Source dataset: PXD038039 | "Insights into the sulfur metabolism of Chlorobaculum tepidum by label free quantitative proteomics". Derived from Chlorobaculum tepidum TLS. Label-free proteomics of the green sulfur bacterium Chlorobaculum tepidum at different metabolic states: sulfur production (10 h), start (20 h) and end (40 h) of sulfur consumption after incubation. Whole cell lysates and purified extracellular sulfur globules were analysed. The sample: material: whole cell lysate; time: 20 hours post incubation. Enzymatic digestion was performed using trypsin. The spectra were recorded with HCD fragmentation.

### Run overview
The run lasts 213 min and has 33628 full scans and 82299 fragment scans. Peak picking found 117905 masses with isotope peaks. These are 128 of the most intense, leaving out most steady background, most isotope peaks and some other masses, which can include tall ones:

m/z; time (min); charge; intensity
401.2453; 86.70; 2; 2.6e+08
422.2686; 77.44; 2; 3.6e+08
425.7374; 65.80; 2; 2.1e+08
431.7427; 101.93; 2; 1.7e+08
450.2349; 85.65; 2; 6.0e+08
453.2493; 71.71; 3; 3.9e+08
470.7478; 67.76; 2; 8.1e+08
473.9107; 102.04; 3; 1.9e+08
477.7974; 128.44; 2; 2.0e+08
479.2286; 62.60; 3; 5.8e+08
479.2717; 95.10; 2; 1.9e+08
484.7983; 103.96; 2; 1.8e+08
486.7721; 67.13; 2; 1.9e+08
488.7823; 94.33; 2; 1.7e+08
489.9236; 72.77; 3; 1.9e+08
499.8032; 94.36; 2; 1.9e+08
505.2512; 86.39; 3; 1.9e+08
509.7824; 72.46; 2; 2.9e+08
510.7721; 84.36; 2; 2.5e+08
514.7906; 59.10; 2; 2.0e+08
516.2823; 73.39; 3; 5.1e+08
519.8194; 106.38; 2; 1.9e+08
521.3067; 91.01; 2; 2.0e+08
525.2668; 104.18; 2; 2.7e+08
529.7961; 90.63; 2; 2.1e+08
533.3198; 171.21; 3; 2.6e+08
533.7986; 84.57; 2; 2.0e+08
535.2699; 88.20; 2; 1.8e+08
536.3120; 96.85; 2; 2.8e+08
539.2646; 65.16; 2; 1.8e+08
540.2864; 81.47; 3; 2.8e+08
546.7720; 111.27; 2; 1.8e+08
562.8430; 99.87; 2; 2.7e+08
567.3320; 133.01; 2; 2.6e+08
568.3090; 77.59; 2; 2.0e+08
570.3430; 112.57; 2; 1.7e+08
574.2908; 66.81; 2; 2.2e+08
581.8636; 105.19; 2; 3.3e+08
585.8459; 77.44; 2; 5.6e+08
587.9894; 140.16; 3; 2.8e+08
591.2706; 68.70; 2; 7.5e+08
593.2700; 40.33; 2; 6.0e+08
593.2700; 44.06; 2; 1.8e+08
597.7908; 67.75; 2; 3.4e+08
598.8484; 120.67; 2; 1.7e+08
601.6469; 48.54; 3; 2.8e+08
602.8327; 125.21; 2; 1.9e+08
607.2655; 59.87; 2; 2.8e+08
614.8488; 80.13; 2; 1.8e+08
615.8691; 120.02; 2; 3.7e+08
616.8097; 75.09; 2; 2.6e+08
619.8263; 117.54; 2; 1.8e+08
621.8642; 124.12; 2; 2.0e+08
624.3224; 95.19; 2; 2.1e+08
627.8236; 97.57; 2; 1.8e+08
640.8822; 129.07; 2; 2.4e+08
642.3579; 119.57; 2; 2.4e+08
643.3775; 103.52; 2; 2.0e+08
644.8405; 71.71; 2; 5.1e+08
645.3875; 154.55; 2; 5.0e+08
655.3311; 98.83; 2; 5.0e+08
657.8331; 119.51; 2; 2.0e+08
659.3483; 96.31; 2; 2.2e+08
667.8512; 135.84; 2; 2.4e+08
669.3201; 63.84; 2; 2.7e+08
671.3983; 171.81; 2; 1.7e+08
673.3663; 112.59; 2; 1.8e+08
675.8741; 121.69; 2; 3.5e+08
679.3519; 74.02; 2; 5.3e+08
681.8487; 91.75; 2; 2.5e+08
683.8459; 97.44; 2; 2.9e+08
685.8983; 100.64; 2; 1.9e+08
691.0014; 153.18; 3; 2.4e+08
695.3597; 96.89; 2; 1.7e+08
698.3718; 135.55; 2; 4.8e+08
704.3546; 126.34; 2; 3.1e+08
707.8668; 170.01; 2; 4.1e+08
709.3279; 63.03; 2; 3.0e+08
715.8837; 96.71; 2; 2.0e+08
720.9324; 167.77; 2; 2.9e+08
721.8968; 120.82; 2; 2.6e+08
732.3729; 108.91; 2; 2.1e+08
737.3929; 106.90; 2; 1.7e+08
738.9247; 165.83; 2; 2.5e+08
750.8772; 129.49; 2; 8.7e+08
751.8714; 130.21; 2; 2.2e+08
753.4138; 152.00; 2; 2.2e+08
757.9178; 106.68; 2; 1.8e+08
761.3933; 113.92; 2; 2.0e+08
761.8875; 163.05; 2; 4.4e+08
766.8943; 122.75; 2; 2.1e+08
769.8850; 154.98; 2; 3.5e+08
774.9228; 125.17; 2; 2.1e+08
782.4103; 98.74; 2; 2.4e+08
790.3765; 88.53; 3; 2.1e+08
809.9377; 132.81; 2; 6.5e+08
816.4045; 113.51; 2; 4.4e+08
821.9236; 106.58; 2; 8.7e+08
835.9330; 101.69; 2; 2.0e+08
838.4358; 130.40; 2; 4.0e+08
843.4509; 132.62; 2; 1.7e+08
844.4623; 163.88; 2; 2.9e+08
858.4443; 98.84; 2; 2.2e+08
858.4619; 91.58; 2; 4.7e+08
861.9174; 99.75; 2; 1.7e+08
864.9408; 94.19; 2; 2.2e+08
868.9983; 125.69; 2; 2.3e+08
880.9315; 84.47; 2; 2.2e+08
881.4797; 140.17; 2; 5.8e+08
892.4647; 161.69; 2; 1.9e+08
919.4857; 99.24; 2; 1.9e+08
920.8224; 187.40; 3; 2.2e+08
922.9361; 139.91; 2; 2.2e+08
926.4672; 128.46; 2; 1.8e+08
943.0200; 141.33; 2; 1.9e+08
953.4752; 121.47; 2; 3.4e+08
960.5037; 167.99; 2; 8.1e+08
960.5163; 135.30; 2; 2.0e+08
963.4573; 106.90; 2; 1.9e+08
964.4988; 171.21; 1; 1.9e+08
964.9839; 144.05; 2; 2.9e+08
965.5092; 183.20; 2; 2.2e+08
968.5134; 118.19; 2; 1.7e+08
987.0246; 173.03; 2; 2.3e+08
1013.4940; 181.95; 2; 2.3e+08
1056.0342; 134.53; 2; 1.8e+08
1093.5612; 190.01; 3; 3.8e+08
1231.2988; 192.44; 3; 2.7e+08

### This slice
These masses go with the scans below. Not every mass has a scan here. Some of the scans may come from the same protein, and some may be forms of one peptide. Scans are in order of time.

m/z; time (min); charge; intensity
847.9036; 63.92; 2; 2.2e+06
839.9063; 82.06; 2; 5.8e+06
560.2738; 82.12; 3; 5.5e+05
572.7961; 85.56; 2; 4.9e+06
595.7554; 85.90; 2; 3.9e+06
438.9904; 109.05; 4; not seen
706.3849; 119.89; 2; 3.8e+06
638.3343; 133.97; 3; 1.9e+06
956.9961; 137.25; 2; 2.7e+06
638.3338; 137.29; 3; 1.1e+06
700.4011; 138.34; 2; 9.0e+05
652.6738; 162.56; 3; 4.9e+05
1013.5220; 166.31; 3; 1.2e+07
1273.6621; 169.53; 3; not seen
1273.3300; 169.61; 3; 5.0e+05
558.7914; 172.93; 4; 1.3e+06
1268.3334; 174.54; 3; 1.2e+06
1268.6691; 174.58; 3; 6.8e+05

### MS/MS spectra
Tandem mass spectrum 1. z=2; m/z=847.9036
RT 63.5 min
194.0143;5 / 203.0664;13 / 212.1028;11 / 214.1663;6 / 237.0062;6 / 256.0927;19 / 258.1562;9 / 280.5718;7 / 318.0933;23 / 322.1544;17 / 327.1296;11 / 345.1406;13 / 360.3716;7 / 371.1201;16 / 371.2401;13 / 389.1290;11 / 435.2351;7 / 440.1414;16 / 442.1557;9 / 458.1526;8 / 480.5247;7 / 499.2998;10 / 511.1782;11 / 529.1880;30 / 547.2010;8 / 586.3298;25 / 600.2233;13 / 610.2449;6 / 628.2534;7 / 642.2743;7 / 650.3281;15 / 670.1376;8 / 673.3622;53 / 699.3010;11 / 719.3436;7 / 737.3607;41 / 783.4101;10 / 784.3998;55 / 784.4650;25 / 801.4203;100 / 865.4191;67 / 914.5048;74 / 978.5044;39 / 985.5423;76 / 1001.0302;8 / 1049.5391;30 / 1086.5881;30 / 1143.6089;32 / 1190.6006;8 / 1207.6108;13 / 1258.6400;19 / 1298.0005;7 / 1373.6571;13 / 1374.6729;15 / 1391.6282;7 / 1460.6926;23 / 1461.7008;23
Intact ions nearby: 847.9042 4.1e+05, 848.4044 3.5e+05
Peak annotations:
- 322.1544: y2 +M[+15.9949]R
- 435.2351: y3 +I
- 650.3281: y5 +SQ
- 737.3607: y6 +S
- 865.4191: y7 +Q
- 978.5044: y8 +I
- 1049.5391: y9 +A
- 1207.6108: y11 +GT
- 1373.6571: b14
- 258.1562: y2-CH4SO
- 371.2401: y3-CH4SO
- 499.2998: y4-CH4SO
- 586.3298: y5-CH4SO
- 673.3622: y6-CH4SO
- 801.4203: y7-CH4SO
- 914.5048: y8-CH4SO
- 985.5423: y9-CH4SO
- 1086.5881: y10-CH4SO
- 1143.6089: y11-CH4SO
- 1258.6400: y12-CH4SO
- 1460.6926: y14-CH4SO
- 628.2534: b7-H2O
- 699.3010: b8-H2O
- 318.0933: internal SDD
- 345.1406: internal DGTA
- 389.1290: internal DDGT
- 1461.7008: y14-CH4SO iso1
Top candidate: AVSDDGTAIQSSQIM[+15.9949]R (99%)
Protein: Dihydroorotase (pyrC, Q8KDK5)

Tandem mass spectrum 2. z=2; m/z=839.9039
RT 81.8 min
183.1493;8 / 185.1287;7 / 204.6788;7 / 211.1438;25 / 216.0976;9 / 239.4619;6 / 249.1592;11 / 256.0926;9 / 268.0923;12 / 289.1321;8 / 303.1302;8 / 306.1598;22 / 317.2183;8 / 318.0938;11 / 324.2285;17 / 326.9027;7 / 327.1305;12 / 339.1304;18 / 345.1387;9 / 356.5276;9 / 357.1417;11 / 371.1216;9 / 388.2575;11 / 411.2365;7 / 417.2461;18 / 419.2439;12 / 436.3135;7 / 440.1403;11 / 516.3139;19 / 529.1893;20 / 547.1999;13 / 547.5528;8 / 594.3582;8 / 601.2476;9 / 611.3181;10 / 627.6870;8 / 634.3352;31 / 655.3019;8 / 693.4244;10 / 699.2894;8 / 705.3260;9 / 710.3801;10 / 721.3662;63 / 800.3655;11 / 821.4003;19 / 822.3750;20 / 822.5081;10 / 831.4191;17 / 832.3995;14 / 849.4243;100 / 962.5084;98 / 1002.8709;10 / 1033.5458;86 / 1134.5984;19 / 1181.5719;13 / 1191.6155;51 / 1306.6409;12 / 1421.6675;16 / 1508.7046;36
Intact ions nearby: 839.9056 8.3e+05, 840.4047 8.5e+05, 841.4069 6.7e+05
Relative to scan 1, this peptide measures about 16.00 Da lighter. Shifted by that mass: that scan's y2 to 306.1598, y3 to 419.2439, y5 to 634.3352, y6 to 721.3662, y7 to 849.4243.
Peak annotations:
- 306.1598: y2 +MR
- 419.2439: y3 +I
- 634.3352: y5 +SQ
- 721.3662: y6 +S
- 849.4243: y7 +Q
- 962.5084: y8 +I
- 1033.5458: y9 +A
- 1134.5984: y10 +T
- 1191.6155: y11 +G
- 1306.6409: y12 +D
- 1421.6675: y13 +D
- 1508.7046: y14 +S
- 289.1321: y2-NH3
- 831.4191: y7-H2O
- 832.3995: y7-NH3
- 699.2894: b8-H2O
- 185.1287: internal AI
- 216.0976: internal QS
- 303.1302: internal QSS
- 318.0938: internal SDD
- 345.1387: internal DGTA
Top candidate: AVSDDGTAIQSSQIMR (99%)
Protein: Dihydroorotase (pyrC, Q8KDK5)

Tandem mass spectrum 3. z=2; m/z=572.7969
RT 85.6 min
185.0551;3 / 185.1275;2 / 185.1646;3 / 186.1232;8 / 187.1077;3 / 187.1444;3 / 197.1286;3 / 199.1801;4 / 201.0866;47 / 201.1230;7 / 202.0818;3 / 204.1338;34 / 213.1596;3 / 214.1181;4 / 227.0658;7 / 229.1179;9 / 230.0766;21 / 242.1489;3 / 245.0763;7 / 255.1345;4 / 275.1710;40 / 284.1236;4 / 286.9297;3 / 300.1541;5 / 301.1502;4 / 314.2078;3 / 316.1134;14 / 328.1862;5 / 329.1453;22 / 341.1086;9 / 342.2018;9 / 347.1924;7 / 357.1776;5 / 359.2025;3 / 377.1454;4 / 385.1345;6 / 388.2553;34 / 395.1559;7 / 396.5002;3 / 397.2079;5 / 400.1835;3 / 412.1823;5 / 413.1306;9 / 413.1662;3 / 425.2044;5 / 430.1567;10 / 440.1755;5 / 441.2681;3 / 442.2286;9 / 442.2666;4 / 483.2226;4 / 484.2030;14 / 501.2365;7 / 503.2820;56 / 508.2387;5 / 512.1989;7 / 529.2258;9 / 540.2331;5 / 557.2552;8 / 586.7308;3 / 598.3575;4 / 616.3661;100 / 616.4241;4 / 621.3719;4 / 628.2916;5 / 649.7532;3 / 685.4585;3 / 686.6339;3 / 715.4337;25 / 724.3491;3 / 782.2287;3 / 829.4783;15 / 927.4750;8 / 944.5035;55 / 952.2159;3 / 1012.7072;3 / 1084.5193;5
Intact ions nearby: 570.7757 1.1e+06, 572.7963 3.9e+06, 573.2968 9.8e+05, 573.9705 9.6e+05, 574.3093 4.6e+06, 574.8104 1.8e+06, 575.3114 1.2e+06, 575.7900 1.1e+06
Peak annotations:
- 204.1338: y2 +GK
- 275.1710: y3 +A
- 388.2553: y4 +L
- 503.2820: y5 +D
- 616.3661: y6 +I
- 715.4337: y7 +V
- 829.4783: y8 +N
- 944.5035: y9 +D
- 201.0866: b2 +AE
- 316.1134: b3 +D
- 430.1567: b4 +N
- 529.2258: b5 +V
- 186.1232: y2-H2O
- 187.1077: y2-NH3
- 598.3575: y6-H2O
- 927.4750: y9-NH3
- 413.1306: b4-NH3
- 512.1989: b5-NH3
- 185.1275: internal LA
- 185.1646: internal VI-CO
- 201.1230: internal ID-CO
- 202.0818: internal DN-CO
- 213.1596: internal VI
- 214.1181: internal NV
- 227.0658: internal ED-H2O
- 229.1179: internal ID
- 230.0766: internal DN
- 242.1489: internal LAG
- 245.0763: internal ED
- 300.1541: internal DLA
- 328.1862: internal VID
- 329.1453: internal DNV
- 342.2018: internal IDL
- 357.1776: internal DLAG
- 441.2681: internal VIDL
- 442.2286: internal DNVI
Top candidate: AEDNVIDLAGK (99%)
Protein: Dihydroorotase (pyrC, Q8KDK5)

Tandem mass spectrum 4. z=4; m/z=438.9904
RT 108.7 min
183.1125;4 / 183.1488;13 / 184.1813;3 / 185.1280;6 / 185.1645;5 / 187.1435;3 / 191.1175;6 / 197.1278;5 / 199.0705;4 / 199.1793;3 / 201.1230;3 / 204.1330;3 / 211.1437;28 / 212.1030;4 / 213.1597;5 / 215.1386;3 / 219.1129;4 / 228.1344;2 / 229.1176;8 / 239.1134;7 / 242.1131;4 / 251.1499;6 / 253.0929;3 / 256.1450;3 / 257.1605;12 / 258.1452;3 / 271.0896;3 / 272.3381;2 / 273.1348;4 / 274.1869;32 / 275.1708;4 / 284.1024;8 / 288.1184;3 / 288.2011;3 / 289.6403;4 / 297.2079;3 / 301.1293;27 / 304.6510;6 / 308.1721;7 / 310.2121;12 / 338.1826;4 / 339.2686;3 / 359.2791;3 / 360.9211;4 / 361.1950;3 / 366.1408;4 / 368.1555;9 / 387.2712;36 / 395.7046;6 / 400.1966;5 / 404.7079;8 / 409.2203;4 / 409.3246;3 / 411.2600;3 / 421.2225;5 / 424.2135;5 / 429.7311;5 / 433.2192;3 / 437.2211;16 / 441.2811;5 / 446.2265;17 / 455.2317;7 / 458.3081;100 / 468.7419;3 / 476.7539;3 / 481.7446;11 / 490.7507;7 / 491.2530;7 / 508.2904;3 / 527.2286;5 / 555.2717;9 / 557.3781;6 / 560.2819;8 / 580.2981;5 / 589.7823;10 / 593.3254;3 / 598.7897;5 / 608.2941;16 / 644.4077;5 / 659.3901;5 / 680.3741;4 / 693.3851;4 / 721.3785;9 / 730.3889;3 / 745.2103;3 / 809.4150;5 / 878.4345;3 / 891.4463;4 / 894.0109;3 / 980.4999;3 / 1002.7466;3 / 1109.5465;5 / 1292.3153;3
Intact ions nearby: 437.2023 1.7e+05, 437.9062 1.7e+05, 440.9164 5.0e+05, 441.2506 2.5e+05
Peak annotations:
- 274.1869: y2 +VR
- 387.2712: y3 +L
- 458.3081: y4 +A
- 557.3781: y5 +V
- 644.4077: y6 +S
- 301.1293: b2 +YH
- 400.1966: b3 +V
- 608.2941: b5 +AH
- 304.6510: b5++
- 721.3785: b6 +I
- 361.1950: b6++
- 404.7079: b7++ +S
- 455.2317: b8++ +T
- 980.4999: b9 +A
- 490.7507: b9++
- 1109.5465: b10 +E
- 555.2717: b10++
- 598.7897: b11++ +S
- 257.1605: y2-NH3
- 441.2811: y4-NH3
- 395.7046: b7-H2O++
- 891.4463: b8-H2O
- 446.2265: b8-H2O++
- 481.7446: b9-H2O++
- 589.7823: b11-H2O++
- 273.1348: a2
- 580.2981: a5
- 693.3851: a6
- 183.1125: internal IS-H2O
- 185.1280: internal AL
- 185.1645: internal LV-CO
- 201.1230: internal IS
- 213.1597: internal LV
- 251.1499: internal HI
- 258.1452: internal SVA
- 288.1184: internal AES
- 308.1721: internal HVA
- 338.1826: internal HIS
- 409.2203: internal AHIS
- 491.2530: b9++ iso1
Top candidate: YHVAHISTAESVALVR (99%)
Protein: Dihydroorotase (pyrC, Q8KDK5)

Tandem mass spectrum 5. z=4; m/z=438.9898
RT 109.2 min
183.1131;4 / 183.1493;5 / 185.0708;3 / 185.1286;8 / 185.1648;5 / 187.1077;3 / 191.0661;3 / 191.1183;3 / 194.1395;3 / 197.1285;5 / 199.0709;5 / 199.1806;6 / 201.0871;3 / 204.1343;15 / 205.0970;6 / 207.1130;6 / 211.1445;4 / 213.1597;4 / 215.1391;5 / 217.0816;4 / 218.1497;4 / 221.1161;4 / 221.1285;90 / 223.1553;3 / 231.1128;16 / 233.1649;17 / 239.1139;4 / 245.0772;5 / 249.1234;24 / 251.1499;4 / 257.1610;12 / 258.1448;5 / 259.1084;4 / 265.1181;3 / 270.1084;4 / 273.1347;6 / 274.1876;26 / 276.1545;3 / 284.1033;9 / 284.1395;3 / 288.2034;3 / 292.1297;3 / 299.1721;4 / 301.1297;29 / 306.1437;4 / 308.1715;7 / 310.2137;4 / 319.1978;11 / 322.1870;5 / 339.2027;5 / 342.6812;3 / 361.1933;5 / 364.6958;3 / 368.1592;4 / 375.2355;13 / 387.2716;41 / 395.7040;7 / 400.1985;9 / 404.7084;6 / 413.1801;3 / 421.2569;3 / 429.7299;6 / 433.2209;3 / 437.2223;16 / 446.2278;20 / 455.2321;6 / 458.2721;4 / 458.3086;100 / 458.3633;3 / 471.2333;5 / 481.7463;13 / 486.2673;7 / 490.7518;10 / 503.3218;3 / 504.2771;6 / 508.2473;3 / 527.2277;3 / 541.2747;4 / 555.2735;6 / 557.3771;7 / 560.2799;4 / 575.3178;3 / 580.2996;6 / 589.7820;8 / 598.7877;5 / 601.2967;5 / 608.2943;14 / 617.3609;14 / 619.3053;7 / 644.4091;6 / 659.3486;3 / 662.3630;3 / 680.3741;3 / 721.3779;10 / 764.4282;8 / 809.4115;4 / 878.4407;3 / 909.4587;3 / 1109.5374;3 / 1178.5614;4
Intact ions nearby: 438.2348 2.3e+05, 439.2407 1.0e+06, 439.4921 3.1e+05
Same precursor as scan 4. Recurring here: that scan's b10, b10++, b11++, y2, y3, y4, y5 and y6.
Peak annotations:
- 274.1876: y2 +VR
- 387.2716: y3 +L
- 194.1395: y3++
- 458.3086: y4 +A
- 557.3771: y5 +V
- 644.4091: y6 +S
- 301.1297: b2 +YH
- 400.1985: b3 +V
- 471.2333: b4 +A
- 608.2943: b5 +H
- 721.3779: b6 +I
- 361.1933: b6++
- 404.7084: b7++ +S
- 909.4587: b8 +T
- 455.2321: b8++
- 490.7518: b9++ +A
- 1109.5374: b10 +E
- 555.2735: b10++
- 598.7877: b11++ +S
- 257.1610: y2-NH3
- 395.7040: b7-H2O++
- 446.2278: b8-H2O++
- 481.7463: b9-H2O++
- 1178.5614: b11-H2O
- 589.7820: b11-H2O++
- 273.1347: a2
- 580.2996: a5
- 185.1286: internal AL
- 185.1648: internal LV-CO
- 187.1077: internal SV
- 199.0709: internal ES-H2O
- 201.0871: internal AE
- 213.1597: internal LV
- 217.0816: internal ES
- 223.1553: internal HI-CO
- 251.1499: internal HI
- 258.1448: internal SVA
- 308.1715: internal HVA
- 322.1870: internal AHI
- 421.2569: internal VAHI
Top candidate: YHVAHISTAESVALVR (99%)
Protein: Dihydroorotase (pyrC, Q8KDK5)

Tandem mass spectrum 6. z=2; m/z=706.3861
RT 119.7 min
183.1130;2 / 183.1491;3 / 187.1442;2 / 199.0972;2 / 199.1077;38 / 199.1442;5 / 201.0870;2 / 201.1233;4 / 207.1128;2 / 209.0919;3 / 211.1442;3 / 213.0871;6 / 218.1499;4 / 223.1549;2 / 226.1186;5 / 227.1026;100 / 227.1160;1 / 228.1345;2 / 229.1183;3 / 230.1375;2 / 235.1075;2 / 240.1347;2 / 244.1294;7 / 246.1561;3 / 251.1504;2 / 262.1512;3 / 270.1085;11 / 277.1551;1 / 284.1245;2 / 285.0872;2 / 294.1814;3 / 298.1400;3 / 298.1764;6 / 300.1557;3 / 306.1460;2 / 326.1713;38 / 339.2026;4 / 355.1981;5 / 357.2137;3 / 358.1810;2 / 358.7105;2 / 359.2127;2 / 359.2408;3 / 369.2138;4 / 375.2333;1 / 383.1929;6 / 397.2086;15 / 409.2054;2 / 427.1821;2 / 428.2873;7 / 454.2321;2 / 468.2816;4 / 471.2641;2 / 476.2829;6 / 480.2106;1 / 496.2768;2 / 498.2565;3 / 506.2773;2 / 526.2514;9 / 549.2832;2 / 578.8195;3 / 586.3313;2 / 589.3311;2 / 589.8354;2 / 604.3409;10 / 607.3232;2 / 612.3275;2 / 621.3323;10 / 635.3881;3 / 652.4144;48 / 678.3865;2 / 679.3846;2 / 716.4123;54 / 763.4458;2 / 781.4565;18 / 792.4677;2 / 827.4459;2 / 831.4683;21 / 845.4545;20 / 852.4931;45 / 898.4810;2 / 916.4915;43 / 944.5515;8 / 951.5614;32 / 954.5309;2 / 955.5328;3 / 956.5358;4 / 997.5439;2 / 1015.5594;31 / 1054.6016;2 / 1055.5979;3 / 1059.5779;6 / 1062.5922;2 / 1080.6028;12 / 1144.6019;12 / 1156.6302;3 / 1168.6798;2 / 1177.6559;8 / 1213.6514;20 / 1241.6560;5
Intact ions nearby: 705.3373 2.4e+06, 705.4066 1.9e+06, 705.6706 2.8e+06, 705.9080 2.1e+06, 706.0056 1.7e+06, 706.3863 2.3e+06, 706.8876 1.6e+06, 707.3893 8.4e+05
Peak annotations:
- 246.1561: y2 +AR
- 359.2408: y3 +I
- 506.2773: y4 +M[+15.9949]
- 716.4123: y6 +PI
- 358.7105: y6++
- 845.4545: y7 +E
- 916.4915: y8 +A
- 1015.5594: y9 +V
- 1144.6019: y10 +E
- 1241.6560: y11 +P
- 621.3323: y11++
- 397.2086: b4
- 496.2768: b5 +V
- 652.4144: y6-CH4SO
- 781.4565: y7-CH4SO
- 827.4459: y7-H2O
- 852.4931: y8-CH4SO
- 898.4810: y8-H2O
- 951.5614: y9-CH4SO
- 997.5439: y9-H2O
- 1080.6028: y10-CH4SO
- 1177.6559: y11-CH4SO
- 589.3311: y11-CH4SO++
- 612.3275: y11-H2O++
- 369.2138: a4
- 468.2816: a5
- 298.1400: internal AEP
- 300.1557: internal EVA
- 326.1713: internal PEV
- 358.1810: internal PIM[+15.9949]
- 471.2641: internal PIM[+15.9949]I
- 526.2514: internal PEVAE
- 589.8354: y11-CH4SO++ iso1
Top candidate: GIPEVAEPIM[+15.9949]IAR (99%)
Protein: Dihydroorotase (pyrC, Q8KDK5)
Probable co-eluting peptide: VVGPDINLQTLSR (2+, m/z 706.40): b2 199.1442, y2 262.1512, y3 375.2333, y4 476.2829, y5 604.3409, y7 831.4683, y8 944.5515, y9 1059.5779, y10 1156.6302, y11 1213.6514

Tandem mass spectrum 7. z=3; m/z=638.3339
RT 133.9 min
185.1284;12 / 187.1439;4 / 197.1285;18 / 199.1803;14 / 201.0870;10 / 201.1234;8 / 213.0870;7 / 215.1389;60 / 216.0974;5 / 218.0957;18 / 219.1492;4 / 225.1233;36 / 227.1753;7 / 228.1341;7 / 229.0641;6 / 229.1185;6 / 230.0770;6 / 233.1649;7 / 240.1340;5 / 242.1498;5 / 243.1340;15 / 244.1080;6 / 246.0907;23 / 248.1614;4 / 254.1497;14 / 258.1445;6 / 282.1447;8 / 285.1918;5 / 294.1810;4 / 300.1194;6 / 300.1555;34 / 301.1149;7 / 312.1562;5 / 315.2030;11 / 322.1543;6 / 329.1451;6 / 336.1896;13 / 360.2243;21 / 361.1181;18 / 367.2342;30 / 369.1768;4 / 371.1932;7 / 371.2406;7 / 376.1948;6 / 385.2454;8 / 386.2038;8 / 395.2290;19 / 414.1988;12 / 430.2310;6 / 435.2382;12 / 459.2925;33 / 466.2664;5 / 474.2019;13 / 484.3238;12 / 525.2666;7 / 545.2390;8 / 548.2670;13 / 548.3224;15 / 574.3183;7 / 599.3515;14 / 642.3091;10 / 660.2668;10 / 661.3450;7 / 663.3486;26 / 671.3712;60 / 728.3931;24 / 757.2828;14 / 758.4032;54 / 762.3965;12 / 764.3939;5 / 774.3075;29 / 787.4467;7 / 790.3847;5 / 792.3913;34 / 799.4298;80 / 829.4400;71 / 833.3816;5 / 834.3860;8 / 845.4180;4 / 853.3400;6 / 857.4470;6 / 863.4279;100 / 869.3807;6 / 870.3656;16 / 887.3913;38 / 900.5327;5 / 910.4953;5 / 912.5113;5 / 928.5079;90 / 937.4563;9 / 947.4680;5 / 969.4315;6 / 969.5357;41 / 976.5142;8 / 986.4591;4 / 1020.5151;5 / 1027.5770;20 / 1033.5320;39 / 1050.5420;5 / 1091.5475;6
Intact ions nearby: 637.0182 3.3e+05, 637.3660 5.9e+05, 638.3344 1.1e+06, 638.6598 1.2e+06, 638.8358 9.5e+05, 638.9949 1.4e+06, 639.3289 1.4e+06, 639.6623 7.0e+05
Peak annotations:
- 315.2030: y3 +PAK
- 758.4032: y8
- 430.2310: y9++ +T
- 728.3931: y15++
- 201.1234: y2-NH3
- 371.1932: y8-NH3++
- 663.3486: y14-NH3++
- 863.4279: y18-NH3++
- 258.1445: a3
Top candidate: IGDDGLIEAVATGGESIPAK (60%)
Protein: Dihydroorotase (pyrC, Q8KDK5), if the peptide is right

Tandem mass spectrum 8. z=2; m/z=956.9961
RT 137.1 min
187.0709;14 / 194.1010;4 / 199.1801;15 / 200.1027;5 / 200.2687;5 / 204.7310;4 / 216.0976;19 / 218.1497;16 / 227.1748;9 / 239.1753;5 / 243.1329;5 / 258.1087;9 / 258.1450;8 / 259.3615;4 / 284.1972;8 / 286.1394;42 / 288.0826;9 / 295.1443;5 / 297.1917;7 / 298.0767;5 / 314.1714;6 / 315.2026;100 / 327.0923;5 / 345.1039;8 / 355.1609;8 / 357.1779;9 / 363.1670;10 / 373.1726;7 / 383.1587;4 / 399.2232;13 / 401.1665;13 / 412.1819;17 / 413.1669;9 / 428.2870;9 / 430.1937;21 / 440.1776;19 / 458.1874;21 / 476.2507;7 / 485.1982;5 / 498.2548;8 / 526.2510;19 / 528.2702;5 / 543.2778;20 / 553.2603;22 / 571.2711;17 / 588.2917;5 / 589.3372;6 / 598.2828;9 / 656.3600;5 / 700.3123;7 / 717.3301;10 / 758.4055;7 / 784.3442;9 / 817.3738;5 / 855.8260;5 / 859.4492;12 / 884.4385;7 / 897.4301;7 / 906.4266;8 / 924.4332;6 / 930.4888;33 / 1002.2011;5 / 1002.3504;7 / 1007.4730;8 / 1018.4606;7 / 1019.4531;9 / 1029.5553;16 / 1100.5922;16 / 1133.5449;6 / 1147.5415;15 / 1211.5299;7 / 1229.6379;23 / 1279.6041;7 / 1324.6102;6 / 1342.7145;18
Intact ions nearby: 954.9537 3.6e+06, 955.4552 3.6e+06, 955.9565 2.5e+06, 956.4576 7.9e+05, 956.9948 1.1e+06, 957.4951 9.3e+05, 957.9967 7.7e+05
Peak annotations:
- 218.1497: y2 +AK
- 315.2026: y3 +P
- 428.2870: y4 +I
- 758.4055: y8
- 859.4492: y9 +T
- 930.4888: y10 +A
- 1029.5553: y11 +V
- 1100.5922: y12 +A
- 1229.6379: y13 +E
- 1342.7145: y14 +I
- 286.1394: b3 +IGD
- 401.1665: b4 +D
- 458.1874: b5 +G
- 571.2711: b6 +L
- 884.4385: b9 +IEA
- 297.1917: y3-H2O
- 383.1587: b4-H2O
- 440.1776: b5-H2O
- 553.2603: b6-H2O
- 258.1450: a3
- 373.1726: a4
- 430.1937: a5
- 543.2778: a6
- 187.0709: internal GE
- 216.0976: internal TGG
- 243.1329: internal IE
- 284.1972: internal GLI
- 288.0826: internal GDD
- 314.1714: internal IEA
- 345.1039: internal GDDG
- 399.2232: internal DGLI
Top candidate: IGDDGLIEAVATGGESIPAK (99%)
Protein: Dihydroorotase (pyrC, Q8KDK5)
Probable co-eluting peptide: LITNFIGM[+15.9949]TGSAFNDPAK (2+, m/z 956.98): b2 227.1748, b5 589.3372, y9 906.4266, y10 1007.4730, y12 1211.5299, y13 1324.6102

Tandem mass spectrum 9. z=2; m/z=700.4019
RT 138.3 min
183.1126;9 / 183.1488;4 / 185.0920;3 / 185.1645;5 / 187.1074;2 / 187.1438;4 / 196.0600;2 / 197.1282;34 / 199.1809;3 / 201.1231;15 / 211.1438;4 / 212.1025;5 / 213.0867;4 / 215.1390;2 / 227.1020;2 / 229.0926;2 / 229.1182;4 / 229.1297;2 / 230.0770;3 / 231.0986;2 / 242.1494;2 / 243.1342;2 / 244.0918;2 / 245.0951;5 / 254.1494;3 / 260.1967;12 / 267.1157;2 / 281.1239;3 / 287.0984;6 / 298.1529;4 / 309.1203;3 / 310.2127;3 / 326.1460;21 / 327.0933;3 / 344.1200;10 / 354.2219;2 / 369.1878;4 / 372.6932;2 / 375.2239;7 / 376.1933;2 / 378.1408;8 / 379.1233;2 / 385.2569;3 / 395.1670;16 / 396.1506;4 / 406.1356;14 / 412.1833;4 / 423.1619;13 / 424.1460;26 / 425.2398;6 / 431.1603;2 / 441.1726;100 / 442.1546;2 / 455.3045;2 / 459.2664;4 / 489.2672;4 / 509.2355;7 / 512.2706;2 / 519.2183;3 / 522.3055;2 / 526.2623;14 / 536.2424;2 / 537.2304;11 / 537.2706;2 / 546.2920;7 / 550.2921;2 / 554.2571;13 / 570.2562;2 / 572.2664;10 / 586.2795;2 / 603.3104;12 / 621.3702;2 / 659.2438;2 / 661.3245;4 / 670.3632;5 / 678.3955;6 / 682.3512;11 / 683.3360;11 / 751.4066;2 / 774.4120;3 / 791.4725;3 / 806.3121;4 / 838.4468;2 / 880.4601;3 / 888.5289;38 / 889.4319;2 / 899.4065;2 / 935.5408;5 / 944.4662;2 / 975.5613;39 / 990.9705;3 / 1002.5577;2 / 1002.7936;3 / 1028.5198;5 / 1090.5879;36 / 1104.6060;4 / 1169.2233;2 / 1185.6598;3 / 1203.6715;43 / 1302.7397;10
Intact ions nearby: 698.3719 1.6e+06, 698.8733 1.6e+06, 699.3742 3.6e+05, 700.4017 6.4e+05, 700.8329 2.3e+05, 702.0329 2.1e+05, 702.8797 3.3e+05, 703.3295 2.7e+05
Peak annotations:
- 522.3055: y4
- 621.3702: y5 +V
- 678.3955: y6 +G
- 791.4725: y7 +L
- 888.5289: y8 +P
- 975.5613: y9 +S
- 1090.5879: y10 +D
- 1203.6715: y11 +I
- 1302.7397: y12 +V
- 197.1282: b2 +PV
- 310.2127: b3 +I
- 425.2398: b4 +D
- 512.2706: b5 +S
- 1185.6598: y11-H2O
Top candidate: PVIDSPLGVAYIR (99%)
Protein: Dihydroorotase (pyrC, Q8KDK5)

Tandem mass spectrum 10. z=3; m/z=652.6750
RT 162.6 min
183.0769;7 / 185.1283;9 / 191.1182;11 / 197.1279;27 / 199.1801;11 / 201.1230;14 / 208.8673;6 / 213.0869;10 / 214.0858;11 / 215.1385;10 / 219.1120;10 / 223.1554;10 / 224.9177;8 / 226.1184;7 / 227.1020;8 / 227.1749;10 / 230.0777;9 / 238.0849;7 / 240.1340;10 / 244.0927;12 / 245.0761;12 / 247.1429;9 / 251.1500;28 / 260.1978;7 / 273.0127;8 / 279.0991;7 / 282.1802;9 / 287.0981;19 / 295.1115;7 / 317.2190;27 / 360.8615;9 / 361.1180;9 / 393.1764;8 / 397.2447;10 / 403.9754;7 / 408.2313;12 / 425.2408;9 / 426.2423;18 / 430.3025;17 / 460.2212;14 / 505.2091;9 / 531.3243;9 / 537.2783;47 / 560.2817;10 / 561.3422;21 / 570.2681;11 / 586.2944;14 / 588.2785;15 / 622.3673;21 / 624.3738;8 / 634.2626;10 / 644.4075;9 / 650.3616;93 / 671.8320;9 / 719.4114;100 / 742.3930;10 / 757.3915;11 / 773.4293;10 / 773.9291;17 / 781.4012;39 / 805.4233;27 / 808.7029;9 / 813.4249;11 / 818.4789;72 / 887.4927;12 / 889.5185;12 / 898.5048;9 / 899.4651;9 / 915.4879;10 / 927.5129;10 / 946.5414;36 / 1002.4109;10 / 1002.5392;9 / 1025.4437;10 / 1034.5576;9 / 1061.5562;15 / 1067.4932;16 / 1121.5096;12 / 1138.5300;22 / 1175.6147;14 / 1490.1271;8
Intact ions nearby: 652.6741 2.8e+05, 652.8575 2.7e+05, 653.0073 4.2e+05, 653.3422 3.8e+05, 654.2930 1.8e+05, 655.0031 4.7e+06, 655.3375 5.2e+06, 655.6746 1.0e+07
Peak annotations:
- 260.1978: y2 +LK
- 317.2190: y3 +G
- 430.3025: y4 +L
- 561.3422: y5 +M
- 719.4114: y7 +SA
- 818.4789: y8 +V
- 889.5185: y9 +A
- 946.5414: y10 +G
- 1061.5562: y11 +D
- 1175.6147: y12 +N
- 251.1500: b2 +HL
- 537.2783: b6
- 650.3616: b7 +I
- 781.4012: b8 +M
- 1067.4932: b11 +NDG
- 1138.5300: b12 +A
- 1121.5096: b12-NH3
- 223.1554: a2
- 622.3673: a7
- 197.1279: internal LT-H2O
- 215.1385: internal LT
- 230.0777: internal ND
- 244.0927: internal DGA
- 287.0981: internal NDG
- 361.1180: internal MND
Top candidate: HLTAGGIMNDGAVSAMLGLK (99%)
Protein: Dihydroorotase (pyrC, Q8KDK5)

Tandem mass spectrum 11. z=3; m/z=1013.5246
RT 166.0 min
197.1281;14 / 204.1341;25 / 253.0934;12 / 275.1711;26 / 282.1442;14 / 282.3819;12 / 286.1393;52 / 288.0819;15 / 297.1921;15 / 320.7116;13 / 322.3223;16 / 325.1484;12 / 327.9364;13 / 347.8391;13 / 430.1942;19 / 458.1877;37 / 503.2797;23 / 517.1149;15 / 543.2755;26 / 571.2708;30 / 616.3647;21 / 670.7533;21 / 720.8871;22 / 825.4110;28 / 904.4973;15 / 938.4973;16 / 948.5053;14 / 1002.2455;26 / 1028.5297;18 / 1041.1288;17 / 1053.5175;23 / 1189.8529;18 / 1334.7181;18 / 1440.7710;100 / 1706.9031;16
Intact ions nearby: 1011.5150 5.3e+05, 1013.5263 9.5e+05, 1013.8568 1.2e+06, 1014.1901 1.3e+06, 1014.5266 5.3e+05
Relative to scan 8, the neutral mass is about 1125.57 Da heavier. Recurring here: scan 8's b3, b5 and b6. Shifted by that mass: that scan's y3 to 1440.7710 (y14 here).
Peak annotations:
- 204.1341: y2 +GK
- 275.1711: y3 +A
- 503.2797: y5 +DL
- 616.3647: y6 +I
- 1440.7710: y14
- 720.8871: y14++
- 1028.5297: y21++
- 286.1393: b3 +IGD
- 458.1877: b5 +DG
- 571.2708: b6 +L
- 430.1942: a5
- 543.2755: a6
- 288.0819: internal GDD
- 297.1921: internal PAK
Top candidate: IGDDGLIEAVATGGESIPAKAEDNVIDLAGK (90%)
Protein: Dihydroorotase (pyrC, Q8KDK5)

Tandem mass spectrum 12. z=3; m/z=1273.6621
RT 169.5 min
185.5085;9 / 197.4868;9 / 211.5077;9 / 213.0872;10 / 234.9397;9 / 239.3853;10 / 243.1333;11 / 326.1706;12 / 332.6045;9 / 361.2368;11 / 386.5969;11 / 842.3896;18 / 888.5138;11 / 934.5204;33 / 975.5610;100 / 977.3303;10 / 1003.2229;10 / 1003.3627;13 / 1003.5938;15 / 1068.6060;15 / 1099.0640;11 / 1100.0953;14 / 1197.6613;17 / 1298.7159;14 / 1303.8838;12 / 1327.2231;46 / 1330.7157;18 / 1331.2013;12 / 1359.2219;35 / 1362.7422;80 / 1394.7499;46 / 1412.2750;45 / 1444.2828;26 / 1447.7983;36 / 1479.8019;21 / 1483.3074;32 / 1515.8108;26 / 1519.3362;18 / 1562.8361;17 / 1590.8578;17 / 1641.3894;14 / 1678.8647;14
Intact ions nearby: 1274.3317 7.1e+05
Peak annotations:
- 888.5138: y8
- 975.5610: y9 +S
- 934.5204: y17++
- 1100.0953: y20++ +ALM[+15.9949]
- 1330.7157: y25++
- 1359.2219: y26++ +G
- 1394.7499: y27++ +A
- 1444.2828: y28++ +V
- 1479.8019: y29++ +A
- 1298.7159: y25-CH4SO++
- 1327.2231: y26-CH4SO++
- 1362.7422: y27-CH4SO++
- 1412.2750: y28-CH4SO++
- 1447.7983: y29-CH4SO++
- 213.0872: b2-H2O
- 326.1706: b3-H2O
- 842.3896: b9-H2O
Top candidate: ETLETGSAAAVAGGFTGVALM[+15.9949]PNTRPVIDSPLGVAYIR with an M+1 precursor (60%)
Protein: Dihydroorotase (pyrC, Q8KDK5), if the peptide is right

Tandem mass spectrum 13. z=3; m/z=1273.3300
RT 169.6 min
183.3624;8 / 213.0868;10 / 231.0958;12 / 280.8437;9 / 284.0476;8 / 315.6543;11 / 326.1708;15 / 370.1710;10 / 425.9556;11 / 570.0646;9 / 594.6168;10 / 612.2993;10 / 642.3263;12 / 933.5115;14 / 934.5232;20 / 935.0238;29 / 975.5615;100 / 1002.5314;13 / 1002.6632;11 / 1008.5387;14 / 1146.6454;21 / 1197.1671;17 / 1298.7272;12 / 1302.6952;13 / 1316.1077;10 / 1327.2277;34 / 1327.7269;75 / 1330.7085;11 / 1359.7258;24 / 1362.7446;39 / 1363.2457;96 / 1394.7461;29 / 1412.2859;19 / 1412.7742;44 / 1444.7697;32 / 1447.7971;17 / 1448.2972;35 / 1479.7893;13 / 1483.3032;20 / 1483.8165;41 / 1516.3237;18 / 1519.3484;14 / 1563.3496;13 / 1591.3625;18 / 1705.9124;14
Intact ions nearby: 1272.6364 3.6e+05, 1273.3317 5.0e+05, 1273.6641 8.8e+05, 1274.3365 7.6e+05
Peak annotations:
- 975.5615: y9
- 934.5232: y17++
- 1330.7085: y25++
- 1394.7461: y27++ +AG
- 1479.7893: y29++ +AV
- 231.0958: b2 +ET
- 1362.7446: y27-CH4SO++
- 1447.7971: y29-CH4SO++
- 213.0868: b2-H2O
- 326.1708: b3-H2O
- 935.0238: y17++ iso1
- 1363.2457: y27-CH4SO++ iso1
- 1448.2972: y29-CH4SO++ iso1
Top candidate: ETLETGSAAAVAGGFTGVALM[+15.9949]PNTRPVIDSPLGVAYIR (60%)
Protein: Dihydroorotase (pyrC, Q8KDK5), if the peptide is right

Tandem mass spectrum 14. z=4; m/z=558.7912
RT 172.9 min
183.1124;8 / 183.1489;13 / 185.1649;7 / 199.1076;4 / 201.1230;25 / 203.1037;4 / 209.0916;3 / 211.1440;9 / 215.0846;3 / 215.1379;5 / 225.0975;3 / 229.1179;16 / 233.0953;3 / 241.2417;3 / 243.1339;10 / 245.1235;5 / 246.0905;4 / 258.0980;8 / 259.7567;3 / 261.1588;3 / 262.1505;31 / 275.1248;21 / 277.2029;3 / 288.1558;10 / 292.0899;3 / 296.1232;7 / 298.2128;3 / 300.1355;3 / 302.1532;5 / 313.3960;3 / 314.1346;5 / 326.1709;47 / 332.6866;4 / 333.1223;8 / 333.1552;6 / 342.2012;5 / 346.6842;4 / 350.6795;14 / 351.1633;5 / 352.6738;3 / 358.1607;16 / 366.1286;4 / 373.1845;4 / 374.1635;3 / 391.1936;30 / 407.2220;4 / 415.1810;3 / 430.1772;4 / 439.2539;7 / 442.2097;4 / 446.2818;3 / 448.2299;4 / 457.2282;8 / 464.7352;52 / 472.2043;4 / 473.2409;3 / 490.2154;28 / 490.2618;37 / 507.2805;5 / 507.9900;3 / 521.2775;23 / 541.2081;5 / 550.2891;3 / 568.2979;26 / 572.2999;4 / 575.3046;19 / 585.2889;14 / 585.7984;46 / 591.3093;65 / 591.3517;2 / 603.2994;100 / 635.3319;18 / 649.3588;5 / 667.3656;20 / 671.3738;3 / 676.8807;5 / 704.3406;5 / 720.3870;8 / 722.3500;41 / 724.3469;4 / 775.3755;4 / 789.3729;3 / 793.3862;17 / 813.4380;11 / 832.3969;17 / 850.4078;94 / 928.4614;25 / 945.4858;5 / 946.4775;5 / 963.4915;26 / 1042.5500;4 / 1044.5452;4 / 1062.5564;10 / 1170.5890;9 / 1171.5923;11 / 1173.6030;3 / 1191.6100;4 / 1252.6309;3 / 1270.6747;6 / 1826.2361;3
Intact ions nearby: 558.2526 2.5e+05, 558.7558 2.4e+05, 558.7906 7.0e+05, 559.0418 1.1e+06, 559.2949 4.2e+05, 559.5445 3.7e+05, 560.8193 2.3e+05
Peak annotations:
- 262.1505: y2 +SR
- 391.1936: y3 +E
- 490.2618: y4 +V
- 591.3093: y5 +T
- 722.3500: y6 +M
- 793.3862: y7 +A
- 850.4078: y8 +G
- 963.4915: y9 +I
- 1062.5564: y10 +V
- 1191.6100: y11 +E
- 275.1248: b2 +HH
- 490.2154: b5 +SAG
- 603.2994: b6 +L
- 302.1532: b6++
- 350.6795: b7++ +P
- 813.4380: b8 +I
- 407.2220: b8++
- 928.4614: b9 +D
- 464.7352: b9++
- 521.2775: b10++ +L
- 1170.5890: b11 +E
- 585.7984: b11++
- 635.3319: b12++ +V
- 720.3870: b14++ +IG
- 245.1235: y2-NH3
- 373.1845: y3-H2O
- 374.1635: y3-NH3
- 704.3406: y6-H2O
- 352.6738: y6-H2O++
- 775.3755: y7-H2O
- 832.3969: y8-H2O
- 945.4858: y9-H2O
- 1044.5452: y10-H2O
- 1173.6030: y11-H2O
- 415.1810: b4-H2O
- 472.2043: b5-H2O
- 585.2889: b6-H2O
- 575.3046: a6
- 183.1124: internal TV-H2O
- 183.1489: internal LP-CO
- 201.1230: internal TV
- 211.1440: internal LP
- 215.0846: internal MT-H2O
- 215.1379: internal LE-CO
- 225.0975: internal HS
- 229.1179: internal ID
- 233.0953: internal MT
- 243.1339: internal LE
- 326.1709: internal PID
- 342.2012: internal IDL
- 358.1607: internal DLE
- 439.2539: internal LPID
- 457.2282: internal DLEV
- 568.2979: internal PIDLE
- 667.3656: internal PIDLEV
- 1171.5923: b11 iso1
Top candidate: HHSAGLPIDLEVIGAMTVESR (99%)
Protein: Dihydroorotase (pyrC, Q8KDK5)

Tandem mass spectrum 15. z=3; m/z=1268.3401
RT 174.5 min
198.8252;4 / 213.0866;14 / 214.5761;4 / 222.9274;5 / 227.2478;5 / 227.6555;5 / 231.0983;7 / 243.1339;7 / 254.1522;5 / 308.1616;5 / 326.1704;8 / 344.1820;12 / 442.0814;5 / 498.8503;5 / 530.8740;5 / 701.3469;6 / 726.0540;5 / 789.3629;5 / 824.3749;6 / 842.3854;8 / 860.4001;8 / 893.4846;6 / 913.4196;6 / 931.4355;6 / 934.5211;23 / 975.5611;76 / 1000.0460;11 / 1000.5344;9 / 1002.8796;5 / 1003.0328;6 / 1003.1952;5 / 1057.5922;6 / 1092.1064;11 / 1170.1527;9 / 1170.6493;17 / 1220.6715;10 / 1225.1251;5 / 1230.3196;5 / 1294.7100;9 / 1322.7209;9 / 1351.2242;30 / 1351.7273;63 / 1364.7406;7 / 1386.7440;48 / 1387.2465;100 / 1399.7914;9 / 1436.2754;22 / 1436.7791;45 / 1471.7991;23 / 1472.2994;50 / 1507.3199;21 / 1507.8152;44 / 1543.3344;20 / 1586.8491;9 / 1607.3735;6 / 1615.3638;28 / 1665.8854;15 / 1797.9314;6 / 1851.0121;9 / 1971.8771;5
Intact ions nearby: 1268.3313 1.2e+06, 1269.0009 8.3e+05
Peak annotations:
- 975.5611: y9
- 1399.7914: y13
- 934.5211: y17++
- 1000.0460: y18++ +M
- 1092.1064: y20++ +AL
- 1170.1527: y22++ +GV
- 1220.6715: y23++ +T
- 1322.7209: y25++ +GF
- 1351.2242: y26++ +G
- 1386.7440: y27++ +A
- 1436.2754: y28++ +V
- 1471.7991: y29++ +A
- 1507.3199: y30++ +A
- 231.0983: b2 +ET
- 344.1820: b3 +L
- 789.3629: b8
- 860.4001: b9 +A
- 931.4355: b10 +A
- 1851.0121: y17-NH3
- 213.0866: b2-H2O
- 326.1704: b3-H2O
- 842.3854: b9-H2O
- 913.4196: b10-H2O
- 243.1339: internal LE
- 1170.6493: y22++ iso1
- 1351.7273: y26++ iso1
- 1387.2465: y27++ iso1
- 1436.7791: y28++ iso1
- 1472.2994: y29++ iso1
- 1507.8152: y30++ iso1
Top candidate: ETLETGSAAAVAGGFTGVALMPNTRPVIDSPLGVAYIR with an M+1 precursor (90%)
Protein: Dihydroorotase (pyrC, Q8KDK5)

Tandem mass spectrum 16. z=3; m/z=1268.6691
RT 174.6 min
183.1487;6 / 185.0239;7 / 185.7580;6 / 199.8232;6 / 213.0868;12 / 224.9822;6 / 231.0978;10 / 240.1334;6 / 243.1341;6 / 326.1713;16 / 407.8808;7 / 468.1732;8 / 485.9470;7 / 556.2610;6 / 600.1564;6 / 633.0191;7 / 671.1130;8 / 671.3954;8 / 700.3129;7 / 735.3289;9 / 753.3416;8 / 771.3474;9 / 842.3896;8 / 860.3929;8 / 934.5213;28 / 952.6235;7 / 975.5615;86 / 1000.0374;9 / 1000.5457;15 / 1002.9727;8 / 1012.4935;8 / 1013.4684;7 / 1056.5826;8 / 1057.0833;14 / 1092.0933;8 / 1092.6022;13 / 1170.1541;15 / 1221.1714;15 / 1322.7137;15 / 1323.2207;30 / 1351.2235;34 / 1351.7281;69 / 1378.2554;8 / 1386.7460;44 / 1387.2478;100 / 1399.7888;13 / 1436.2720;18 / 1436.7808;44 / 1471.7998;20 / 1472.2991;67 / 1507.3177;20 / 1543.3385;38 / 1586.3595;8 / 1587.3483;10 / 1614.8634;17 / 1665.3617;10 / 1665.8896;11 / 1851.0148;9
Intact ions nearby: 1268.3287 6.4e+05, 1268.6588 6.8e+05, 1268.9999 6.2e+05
Peak annotations:
- 975.5615: y9
- 1399.7888: y13
- 934.5213: y17++
- 1000.0374: y18++ +M
- 1056.5826: y19++ +L
- 1092.0933: y20++ +A
- 1170.1541: y22++ +GV
- 1322.7137: y25++ +GFT
- 1351.2235: y26++ +G
- 1386.7460: y27++ +A
- 1436.2720: y28++ +V
- 1471.7998: y29++ +A
- 1507.3177: y30++ +A
- 1586.3595: y32++ +SA
- 1614.8634: y33++ +G
- 1665.3617: y34++ +T
- 231.0978: b2 +ET
- 860.3929: b9
- 1851.0148: y17-NH3
- 213.0868: b2-H2O
- 326.1713: b3-H2O
- 556.2610: b5-H2O
- 700.3129: b7-H2O
- 771.3474: b8-H2O
- 842.3896: b9-H2O
- 1012.4935: b11-H2O
- 243.1341: internal LE
- 1000.5457: y18++ iso1
- 1057.0833: y19++ iso1
- 1092.6022: y20++ iso1
- 1323.2207: y25++ iso1
- 1351.7281: y26++ iso1
- 1387.2478: y27++ iso1
- 1436.7808: y28++ iso1
- 1472.2991: y29++ iso1
Top candidate: ETLETGSAAAVAGGFTGVALMPNTRPVIDSPLGVAYIR with an M+2 precursor (90%)
Protein: Dihydroorotase (pyrC, Q8KDK5)

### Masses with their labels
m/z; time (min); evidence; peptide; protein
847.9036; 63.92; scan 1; AVSDDGTAIQSSQIM[+15.9949]R; pyrC
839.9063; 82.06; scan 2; AVSDDGTAIQSSQIMR; pyrC
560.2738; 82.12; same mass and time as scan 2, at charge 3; AVSDDGTAIQSSQIMR; pyrC
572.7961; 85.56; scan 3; AEDNVIDLAGK; pyrC
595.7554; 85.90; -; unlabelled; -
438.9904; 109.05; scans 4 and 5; YHVAHISTAESVALVR; pyrC
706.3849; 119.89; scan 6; GIPEVAEPIM[+15.9949]IAR; pyrC
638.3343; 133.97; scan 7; IGDDGLIEAVATGGESIPAK (uncertain); pyrC, if the peptide is right
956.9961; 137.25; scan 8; IGDDGLIEAVATGGESIPAK; pyrC
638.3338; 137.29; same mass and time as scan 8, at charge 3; IGDDGLIEAVATGGESIPAK; pyrC
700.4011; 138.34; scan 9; PVIDSPLGVAYIR; pyrC
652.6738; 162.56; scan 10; HLTAGGIMNDGAVSAMLGLK; pyrC
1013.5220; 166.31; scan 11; IGDDGLIEAVATGGESIPAKAEDNVIDLAGK; pyrC
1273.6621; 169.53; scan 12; ETLETGSAAAVAGGFTGVALM[+15.9949]PNTRPVIDSPLGVAYIR with an M+1 precursor (uncertain); pyrC, if the peptide is right
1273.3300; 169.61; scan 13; ETLETGSAAAVAGGFTGVALM[+15.9949]PNTRPVIDSPLGVAYIR (uncertain); pyrC, if the peptide is right
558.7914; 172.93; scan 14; HHSAGLPIDLEVIGAMTVESR; pyrC
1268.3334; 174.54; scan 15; ETLETGSAAAVAGGFTGVALMPNTRPVIDSPLGVAYIR with an M+1 precursor; pyrC
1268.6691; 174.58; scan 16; ETLETGSAAAVAGGFTGVALMPNTRPVIDSPLGVAYIR with an M+2 precursor; pyrC

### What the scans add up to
- Scans 1, 2, 3, 4, 5, 6, 8, 9, 10, 11, 14, 15 and 16: 10 peptides of Dihydroorotase (pyrC, Q8KDK5). These scans cover residues 25-55, 77-135, 152-167, 188-220 and 242-257 of its 439 residues. Scans 7, 12 and 13 may belong here too.